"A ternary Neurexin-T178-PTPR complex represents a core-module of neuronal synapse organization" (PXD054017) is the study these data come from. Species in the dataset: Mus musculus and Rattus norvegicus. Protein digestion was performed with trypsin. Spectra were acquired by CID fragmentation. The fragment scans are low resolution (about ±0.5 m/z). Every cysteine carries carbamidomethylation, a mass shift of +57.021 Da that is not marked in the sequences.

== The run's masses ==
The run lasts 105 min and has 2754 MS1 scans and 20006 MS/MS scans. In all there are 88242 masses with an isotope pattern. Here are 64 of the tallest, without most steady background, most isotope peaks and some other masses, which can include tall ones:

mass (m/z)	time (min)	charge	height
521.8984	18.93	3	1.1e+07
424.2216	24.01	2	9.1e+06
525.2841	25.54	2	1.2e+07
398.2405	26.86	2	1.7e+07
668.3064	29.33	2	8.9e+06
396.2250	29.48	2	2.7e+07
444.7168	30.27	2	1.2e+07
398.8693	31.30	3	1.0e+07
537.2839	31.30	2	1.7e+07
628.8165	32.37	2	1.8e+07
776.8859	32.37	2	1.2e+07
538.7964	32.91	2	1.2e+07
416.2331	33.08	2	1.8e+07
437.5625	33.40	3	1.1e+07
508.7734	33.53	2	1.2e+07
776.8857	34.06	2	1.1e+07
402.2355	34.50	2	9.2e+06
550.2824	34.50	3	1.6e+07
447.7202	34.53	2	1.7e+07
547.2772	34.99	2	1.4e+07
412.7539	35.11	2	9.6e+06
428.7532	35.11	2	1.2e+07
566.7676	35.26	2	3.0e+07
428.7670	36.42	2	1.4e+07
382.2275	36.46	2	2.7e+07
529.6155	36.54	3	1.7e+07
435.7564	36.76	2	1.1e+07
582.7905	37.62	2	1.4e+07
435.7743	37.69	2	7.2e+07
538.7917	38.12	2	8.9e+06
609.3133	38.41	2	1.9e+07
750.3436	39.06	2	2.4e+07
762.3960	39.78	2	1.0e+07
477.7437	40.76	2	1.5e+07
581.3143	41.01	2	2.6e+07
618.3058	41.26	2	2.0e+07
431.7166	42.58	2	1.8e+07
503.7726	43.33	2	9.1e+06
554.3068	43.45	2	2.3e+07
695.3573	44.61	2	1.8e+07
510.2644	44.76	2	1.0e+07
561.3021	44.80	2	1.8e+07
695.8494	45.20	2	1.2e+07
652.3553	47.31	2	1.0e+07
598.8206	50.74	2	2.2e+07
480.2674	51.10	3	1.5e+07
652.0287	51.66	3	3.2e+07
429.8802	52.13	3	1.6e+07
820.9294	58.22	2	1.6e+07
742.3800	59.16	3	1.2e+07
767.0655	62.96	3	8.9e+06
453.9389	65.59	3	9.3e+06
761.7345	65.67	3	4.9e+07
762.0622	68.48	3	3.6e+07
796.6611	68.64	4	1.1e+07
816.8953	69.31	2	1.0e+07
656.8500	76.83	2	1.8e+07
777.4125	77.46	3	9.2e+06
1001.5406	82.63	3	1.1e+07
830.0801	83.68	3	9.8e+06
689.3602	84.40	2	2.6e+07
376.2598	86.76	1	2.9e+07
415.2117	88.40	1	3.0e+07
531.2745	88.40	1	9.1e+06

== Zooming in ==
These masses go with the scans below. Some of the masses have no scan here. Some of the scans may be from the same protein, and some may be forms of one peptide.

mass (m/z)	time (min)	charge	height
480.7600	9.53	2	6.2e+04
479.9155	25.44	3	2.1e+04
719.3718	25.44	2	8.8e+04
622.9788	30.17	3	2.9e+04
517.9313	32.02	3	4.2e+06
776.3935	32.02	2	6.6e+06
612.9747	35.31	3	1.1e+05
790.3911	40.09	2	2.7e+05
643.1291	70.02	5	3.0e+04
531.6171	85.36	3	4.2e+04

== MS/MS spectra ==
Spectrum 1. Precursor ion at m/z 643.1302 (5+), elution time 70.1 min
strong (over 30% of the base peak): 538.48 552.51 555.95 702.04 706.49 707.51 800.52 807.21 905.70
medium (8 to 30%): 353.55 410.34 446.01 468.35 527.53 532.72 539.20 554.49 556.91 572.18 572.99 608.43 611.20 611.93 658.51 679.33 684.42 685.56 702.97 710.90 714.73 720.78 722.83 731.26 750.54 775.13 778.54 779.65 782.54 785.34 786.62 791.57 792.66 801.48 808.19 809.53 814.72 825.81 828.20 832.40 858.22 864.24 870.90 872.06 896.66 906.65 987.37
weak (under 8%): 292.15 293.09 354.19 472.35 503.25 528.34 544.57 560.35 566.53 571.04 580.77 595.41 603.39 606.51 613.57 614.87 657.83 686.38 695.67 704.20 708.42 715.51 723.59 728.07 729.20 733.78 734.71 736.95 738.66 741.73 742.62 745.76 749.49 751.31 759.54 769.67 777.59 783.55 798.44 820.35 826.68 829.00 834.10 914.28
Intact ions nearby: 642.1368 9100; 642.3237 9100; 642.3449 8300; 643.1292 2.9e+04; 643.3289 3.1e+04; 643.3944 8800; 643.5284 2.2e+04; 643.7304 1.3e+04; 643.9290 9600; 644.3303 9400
Call: TTGIVMDS(fo)GDGVTHTVPIYEGYALPHAILR 25%; else T(fo)TGIVMDSGDGVTHTVPIYEGYALPHAILR 15%; else TT(fo)GIVMDSGDGVTHTVPIYEGYALPHAILR 15%; else TTGIVMDSGDGVTHT(fo)VPIYEGYALPHAILR 15%; else another sequence or form 30%
Protein: Actin, cytoplasmic 2 (Actg1, P63260) (or a close relative), if the peptide is right
Annotated peaks (best match): 706.49 [y6]; 527.53 [y9++]; 555.95 [y10++]; 702.04 [y12++]; 807.21 [y14++]; 603.39 [b6]; 800.52 [b16++]; 905.70 [b18++]; 987.37 [b10-H2O or b19++]

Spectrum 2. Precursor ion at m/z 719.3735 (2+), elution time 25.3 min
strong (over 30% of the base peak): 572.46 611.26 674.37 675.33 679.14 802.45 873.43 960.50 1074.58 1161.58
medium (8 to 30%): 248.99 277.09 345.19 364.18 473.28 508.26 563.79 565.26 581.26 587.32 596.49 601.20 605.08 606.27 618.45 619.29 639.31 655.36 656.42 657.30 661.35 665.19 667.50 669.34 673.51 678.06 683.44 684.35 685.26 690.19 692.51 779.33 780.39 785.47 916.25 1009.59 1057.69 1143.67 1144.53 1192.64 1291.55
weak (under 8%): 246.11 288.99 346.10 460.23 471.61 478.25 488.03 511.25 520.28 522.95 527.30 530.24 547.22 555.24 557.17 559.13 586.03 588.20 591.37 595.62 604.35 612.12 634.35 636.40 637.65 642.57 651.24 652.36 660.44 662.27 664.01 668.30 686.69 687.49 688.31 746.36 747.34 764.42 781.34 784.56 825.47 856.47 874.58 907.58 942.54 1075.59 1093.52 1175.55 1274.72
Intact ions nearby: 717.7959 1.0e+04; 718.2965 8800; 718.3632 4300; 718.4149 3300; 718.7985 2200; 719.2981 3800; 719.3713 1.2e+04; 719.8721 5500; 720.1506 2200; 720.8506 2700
Call: YISNSAQSNGAVVK 99%
Protein: Neurexin-1 (Nrxn1, Q9CS84) (or a close relative)
Annotated peaks: 246.11 [y2]; 345.19 [y3]; 473.28 [y5]; 587.32 [y6]; 674.37 [y7]; 802.45 [y8]; 873.43 [y9]; 960.50 [y10]; 1074.58 [y11]; 1161.58 [y12]; 581.26 [y12++]; 277.09 [b2]; 364.18 [b3]; 478.25 [b4]; 565.26 [b5]; 636.40 [b6]; 764.42 [b7]; 1093.52 [b11]; 1192.64 [b12]; 1291.55 [b13]; 856.47 [y9-NH3]; 942.54 [y10-H2O]; 1144.53 [y12-NH3]; 572.46 [y12-H2O++]; 460.23 [b4-H2O]; 547.22 [b5-H2O]; 619.29 [b6-NH3]; 746.36 [b7-H2O]; 747.34 [b7-NH3]; 1175.55 [b12-NH3]; 588.20 [y6 iso1]; 675.33 [y7 iso1]; 874.58 [y9 iso1]

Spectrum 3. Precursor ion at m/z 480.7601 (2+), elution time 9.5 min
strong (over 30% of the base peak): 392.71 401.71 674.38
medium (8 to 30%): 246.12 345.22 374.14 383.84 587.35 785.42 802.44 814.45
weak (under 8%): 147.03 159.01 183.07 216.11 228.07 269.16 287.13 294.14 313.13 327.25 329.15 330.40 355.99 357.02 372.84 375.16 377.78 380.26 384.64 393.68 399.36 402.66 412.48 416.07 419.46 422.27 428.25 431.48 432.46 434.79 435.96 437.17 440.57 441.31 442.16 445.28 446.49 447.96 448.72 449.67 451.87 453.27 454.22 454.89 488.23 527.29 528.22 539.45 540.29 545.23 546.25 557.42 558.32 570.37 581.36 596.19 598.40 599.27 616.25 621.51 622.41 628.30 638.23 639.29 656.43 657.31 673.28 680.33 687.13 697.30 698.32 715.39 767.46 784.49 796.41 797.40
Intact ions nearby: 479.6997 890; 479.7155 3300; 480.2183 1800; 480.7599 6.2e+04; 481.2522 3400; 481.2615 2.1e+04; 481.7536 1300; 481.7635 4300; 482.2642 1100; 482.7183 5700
Compared with scan 2, this peptide measures about 477.23 Da lighter. The peaks in common include that scan's y2, y3, y6, y7 and y8. Shifted by that mass: that scan's b6 to 159.01 (b2 here), b7 to 287.13 (b3 here), b12 to 715.39 (b8 here), b13 to 814.45 (b9 here).
Call: SAQSNGAVVK 99%
Protein: Neurexin-1 (Nrxn1, Q9CS84) (or a close relative)
Annotated peaks: 147.03 [y1]; 246.12 [y2]; 345.22 [y3]; 587.35 [y6]; 674.38 [y7]; 802.44 [y8]; 401.71 [y8++]; 159.01 [b2]; 287.13 [b3]; 374.14 [b4]; 545.23 [b6]; 715.39 [b8]; 814.45 [b9]; 656.43 [y7-H2O]; 784.49 [y8-H2O]; 785.42 [y8-NH3]; 392.71 [y8-H2O++]; 599.27 [b7-NH3]; 697.30 [b8-H2O]; 698.32 [b8-NH3]; 796.41 [b9-H2O]; 375.16 [b4 iso1]

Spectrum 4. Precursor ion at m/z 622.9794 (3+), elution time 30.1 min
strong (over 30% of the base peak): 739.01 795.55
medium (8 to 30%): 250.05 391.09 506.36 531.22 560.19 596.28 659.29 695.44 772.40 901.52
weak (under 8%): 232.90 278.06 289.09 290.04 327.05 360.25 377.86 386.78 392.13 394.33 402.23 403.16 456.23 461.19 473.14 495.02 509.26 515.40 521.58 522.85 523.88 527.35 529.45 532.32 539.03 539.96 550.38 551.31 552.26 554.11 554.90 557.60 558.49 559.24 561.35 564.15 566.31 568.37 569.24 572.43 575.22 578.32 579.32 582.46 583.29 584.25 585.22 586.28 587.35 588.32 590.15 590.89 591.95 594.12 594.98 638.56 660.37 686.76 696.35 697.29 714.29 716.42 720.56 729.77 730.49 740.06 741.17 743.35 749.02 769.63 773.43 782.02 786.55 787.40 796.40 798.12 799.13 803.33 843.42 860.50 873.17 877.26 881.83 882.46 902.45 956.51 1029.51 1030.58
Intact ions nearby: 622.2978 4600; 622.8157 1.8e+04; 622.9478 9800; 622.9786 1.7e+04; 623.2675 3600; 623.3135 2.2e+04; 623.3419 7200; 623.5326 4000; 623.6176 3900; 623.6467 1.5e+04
Call: not identified

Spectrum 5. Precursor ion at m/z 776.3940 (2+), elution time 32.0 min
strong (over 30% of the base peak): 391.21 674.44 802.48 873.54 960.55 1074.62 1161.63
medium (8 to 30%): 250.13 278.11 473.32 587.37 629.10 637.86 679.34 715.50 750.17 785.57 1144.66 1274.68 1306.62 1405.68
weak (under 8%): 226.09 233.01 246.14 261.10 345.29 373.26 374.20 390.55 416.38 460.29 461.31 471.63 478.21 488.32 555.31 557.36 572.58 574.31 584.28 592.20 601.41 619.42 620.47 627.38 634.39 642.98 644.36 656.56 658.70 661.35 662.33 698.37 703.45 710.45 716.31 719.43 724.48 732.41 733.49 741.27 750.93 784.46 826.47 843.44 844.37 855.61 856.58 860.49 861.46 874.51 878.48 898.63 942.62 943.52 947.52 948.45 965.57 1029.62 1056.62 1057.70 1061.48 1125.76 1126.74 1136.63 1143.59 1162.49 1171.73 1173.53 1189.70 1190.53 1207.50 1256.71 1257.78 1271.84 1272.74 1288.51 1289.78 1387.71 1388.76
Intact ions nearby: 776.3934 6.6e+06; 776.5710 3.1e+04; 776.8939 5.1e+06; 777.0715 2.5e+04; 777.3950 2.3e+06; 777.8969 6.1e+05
Against scan 2, the neutral mass is about 114.04 Da heavier. Recurring here: scan 2's y5, y6, y7, y8, y9, y10, y11 and y12. Moved by the same mass: that scan's b2 to 391.21 (b3 here), b3 to 478.21 (b4 here), b4 to 592.20 (b5 here), b5 to 679.34 (b6 here), b6 to 750.17 (b7 here).
Call: NYISNSAQSNGAVVK 99%
Protein: Neurexin-1 (Nrxn1, Q9CS84) (or a close relative)
Annotated peaks: 246.14 [y2]; 345.29 [y3]; 473.32 [y5]; 587.37 [y6]; 674.44 [y7]; 802.48 [y8]; 873.54 [y9]; 960.55 [y10]; 1074.62 [y11]; 1161.63 [y12]; 1274.68 [y13]; 637.86 [y13++]; 719.43 [y14++]; 278.11 [b2]; 391.21 [b3]; 478.21 [b4]; 592.20 [b5]; 679.34 [b6]; 750.17 [b7]; 878.48 [b8]; 965.57 [b9]; 1136.63 [b11]; 1207.50 [b12]; 1306.62 [b13]; 1405.68 [b14]; 784.46 [y8-H2O]; 1056.62 [y11-H2O]; 1143.59 [y12-H2O]; 1144.66 [y12-NH3]; 629.10 [y13-H2O++]; 261.10 [b2-NH3]; 373.26 [b3-H2O]; 460.29 [b4-H2O]; 461.31 [b4-NH3]; 574.31 [b5-H2O]; 661.35 [b6-H2O]; 662.33 [b6-NH3]; 732.41 [b7-H2O]; 860.49 [b8-H2O]; 861.46 [b8-NH3]; 948.45 [b9-NH3]; 1061.48 [b10-H2O]; 1190.53 [b12-NH3]; 1387.71 [b14-H2O]; 1388.76 [b14-NH3]; 250.13 [a2]; 874.51 [y9 iso1]; 1162.49 [y12 iso1]

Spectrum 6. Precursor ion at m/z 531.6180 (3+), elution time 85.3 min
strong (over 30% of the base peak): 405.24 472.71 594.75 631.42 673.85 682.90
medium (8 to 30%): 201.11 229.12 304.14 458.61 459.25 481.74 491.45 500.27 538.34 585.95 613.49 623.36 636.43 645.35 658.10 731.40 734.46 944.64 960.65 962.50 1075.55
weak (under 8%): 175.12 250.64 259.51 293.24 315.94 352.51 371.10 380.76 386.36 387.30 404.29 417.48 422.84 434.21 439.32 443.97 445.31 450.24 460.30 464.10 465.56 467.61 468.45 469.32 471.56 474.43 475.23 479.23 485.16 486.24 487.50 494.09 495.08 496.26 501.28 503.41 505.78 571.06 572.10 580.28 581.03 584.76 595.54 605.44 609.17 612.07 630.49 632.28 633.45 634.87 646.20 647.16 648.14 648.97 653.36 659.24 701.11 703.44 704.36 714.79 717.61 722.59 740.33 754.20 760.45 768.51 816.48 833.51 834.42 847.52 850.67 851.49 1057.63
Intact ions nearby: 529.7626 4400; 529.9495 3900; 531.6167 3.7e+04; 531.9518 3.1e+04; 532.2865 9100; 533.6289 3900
Call: DLTD(-h2o)YLMKILTER 75%; else DLT(-h2o)DYLMKILTER 5%; else another sequence or form 20%
Protein: Actin, cytoplasmic 2 (Actg1, P63260) (or a close relative), if the peptide is right
Annotated peaks (best match): 175.12 [y1]; 304.14 [y2]; 405.24 [y3]; 631.42 [y5]; 682.90 [y11++]; 229.12 [b2]; 703.44 [b6]; 834.42 [b7]; 962.50 [b8]; 481.74 [b8++]; 1075.55 [b9]; 538.34 [b9++]; 594.75 [b10++]; 645.35 [b11++]; 500.27 [y4-H2O]; 623.36 [y10-H2O++]; 673.85 [y11-H2O++]; 472.71 [b8-H2O++]; 585.95 [b10-H2O++]; 636.43 [b11-H2O++]; 201.11 [a2]; 704.36 [b6 iso1]

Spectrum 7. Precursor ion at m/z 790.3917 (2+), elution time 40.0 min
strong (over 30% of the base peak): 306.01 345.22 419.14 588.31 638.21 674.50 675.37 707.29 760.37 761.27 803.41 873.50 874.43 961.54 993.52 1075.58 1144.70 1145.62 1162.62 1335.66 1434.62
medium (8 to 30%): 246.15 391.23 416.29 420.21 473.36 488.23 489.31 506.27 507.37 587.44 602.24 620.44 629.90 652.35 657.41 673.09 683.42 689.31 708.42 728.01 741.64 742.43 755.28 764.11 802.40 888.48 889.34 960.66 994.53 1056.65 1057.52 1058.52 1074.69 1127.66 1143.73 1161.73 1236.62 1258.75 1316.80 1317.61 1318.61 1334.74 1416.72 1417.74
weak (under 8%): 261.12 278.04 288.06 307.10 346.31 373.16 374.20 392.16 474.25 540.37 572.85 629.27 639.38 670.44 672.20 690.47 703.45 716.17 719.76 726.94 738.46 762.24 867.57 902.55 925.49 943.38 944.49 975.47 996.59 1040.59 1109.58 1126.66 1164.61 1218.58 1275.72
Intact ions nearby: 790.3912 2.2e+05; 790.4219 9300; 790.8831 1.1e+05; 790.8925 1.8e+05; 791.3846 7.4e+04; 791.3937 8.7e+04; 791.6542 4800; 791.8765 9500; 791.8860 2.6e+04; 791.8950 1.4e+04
Relative to scan 5, the neutral mass is about 28.00 Da heavier. Shared peaks include that scan's y6, y7, y8, y9, y10, y11, y12 and y13++. Shifted by that mass: scan 5's b2 to 306.01, b3 to 419.14, b4 to 506.27, b5 to 620.44, b6 to 707.29.
Call: (fo)-NYISNSAQSNGAVVK 75%; else NYIS(fo)NSAQSNGAVVK 5%; else another sequence or form 20%
Protein: Neurexin-1 (Nrxn1, Q9CS84) (or a close relative), if the peptide is right
Annotated peaks (best match): 246.15 [y2]; 345.22 [y3]; 416.29 [y4]; 473.36 [y5]; 587.44 [y6]; 674.50 [y7]; 802.40 [y8]; 873.50 [y9]; 960.66 [y10]; 1074.69 [y11]; 1161.73 [y12]; 638.21 [y13++]; 306.01 [b2]; 419.14 [b3]; 506.27 [b4]; 620.44 [b5]; 707.29 [b6]; 993.52 [b9]; 1164.61 [b11]; 1334.74 [b13]; 657.41 [y7-NH3]; 943.38 [y10-NH3]; 1057.52 [y11-NH3]; 288.06 [b2-H2O]; 488.23 [b4-H2O]; 602.24 [b5-H2O]; 689.31 [b6-H2O]; 760.37 [b7-H2O]; 888.48 [b8-H2O]; 975.47 [b9-H2O]; 1218.58 [b12-NH3]; 1317.61 [b13-NH3]; 1416.72 [b14-NH3]; 278.04 [a2]; 391.23 [a3]; 420.21 [b3 iso1]; 474.25 [y5 iso1]; 507.37 [b4 iso1]; 708.42 [b6 iso1]; 761.27 [b7-H2O iso1]; 994.53 [b9 iso1]; 1058.52 [y11-NH3 iso1]; 1318.61 [b13-NH3 iso1]; 1417.74 [b14-NH3 iso1]

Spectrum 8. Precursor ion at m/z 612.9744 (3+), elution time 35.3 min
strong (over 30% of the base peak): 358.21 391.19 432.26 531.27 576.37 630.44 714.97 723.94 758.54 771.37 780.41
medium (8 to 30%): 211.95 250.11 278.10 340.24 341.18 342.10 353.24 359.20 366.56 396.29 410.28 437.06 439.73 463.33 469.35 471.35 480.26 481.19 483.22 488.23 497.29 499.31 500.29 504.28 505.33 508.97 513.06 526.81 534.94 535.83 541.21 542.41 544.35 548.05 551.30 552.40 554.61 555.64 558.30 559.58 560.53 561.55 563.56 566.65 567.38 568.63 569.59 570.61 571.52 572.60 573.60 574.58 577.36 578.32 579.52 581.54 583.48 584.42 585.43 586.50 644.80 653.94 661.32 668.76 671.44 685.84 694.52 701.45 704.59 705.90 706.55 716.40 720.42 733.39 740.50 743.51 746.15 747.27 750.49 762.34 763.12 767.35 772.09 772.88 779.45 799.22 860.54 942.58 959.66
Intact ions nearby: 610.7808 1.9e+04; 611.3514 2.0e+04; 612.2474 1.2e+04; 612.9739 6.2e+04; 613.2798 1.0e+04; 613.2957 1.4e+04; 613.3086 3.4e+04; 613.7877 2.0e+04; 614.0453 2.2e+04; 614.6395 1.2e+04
Against scan 5, the neutral mass is about 285.13 Da heavier. The peaks in common include that scan's b2 and b3. Moved by the same mass, divided by the ion's charge: that scan's y2 to 531.27 (y4 here), y3 to 630.44 (y5 here), y5 to 758.54 (y7 here), y13++ to 780.41 (y15++ here).
Call: NYISNSAQSNGAVVK(fo)EK 75%; else NYISNSAQSNGAVVKEK(fo) 10%; else another sequence or form 15%
Protein: Neurexin-1 (Nrxn1, Q9CS84) (or a close relative)
Annotated peaks (best match): 432.26 [y3]; 531.27 [y4]; 630.44 [y5]; 701.45 [y6]; 758.54 [y7]; 480.26 [y9++]; 544.35 [y10++]; 723.94 [y14++]; 780.41 [y15++]; 278.10 [b2]; 391.19 [b3]; 439.73 [b8++]; 653.94 [b13++]; 661.32 [b6-H2O]; 250.11 [a2]; 483.22 [b9++ or y14+++]

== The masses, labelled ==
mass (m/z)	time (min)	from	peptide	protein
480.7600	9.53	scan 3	SAQSNGAVVK	Nrxn1 (or a close relative)
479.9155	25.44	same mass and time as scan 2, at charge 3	YISNSAQSNGAVVK	Nrxn1 (or a close relative)
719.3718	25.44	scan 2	YISNSAQSNGAVVK	Nrxn1 (or a close relative)
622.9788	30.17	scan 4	unknown	-
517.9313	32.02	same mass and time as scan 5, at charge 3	NYISNSAQSNGAVVK	Nrxn1 (or a close relative)
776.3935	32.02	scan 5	NYISNSAQSNGAVVK	Nrxn1 (or a close relative)
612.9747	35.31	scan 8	NYISNSAQSNGAVVK(fo)EK (site uncertain)	Nrxn1 (or a close relative)
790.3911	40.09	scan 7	(fo)-NYISNSAQSNGAVVK (uncertain)	Nrxn1 (or a close relative), if the peptide is right
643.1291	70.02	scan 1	TTGIVMDS(fo)GDGVTHTVPIYEGYALPHAILR (only a guess)	Actg1 (or a close relative), if the peptide is right
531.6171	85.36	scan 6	DLTD(-h2o)YLMKILTER (uncertain)	Actg1 (or a close relative), if the peptide is right

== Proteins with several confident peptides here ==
- Scans 2, 3, 5 and 8: 4 peptides of Neurexin-1 (Nrxn1, Q9CS84). These scans cover residues 1477-1493 of its 1514 residues. Each could also come from a close relative. Scan 7 may belong here too.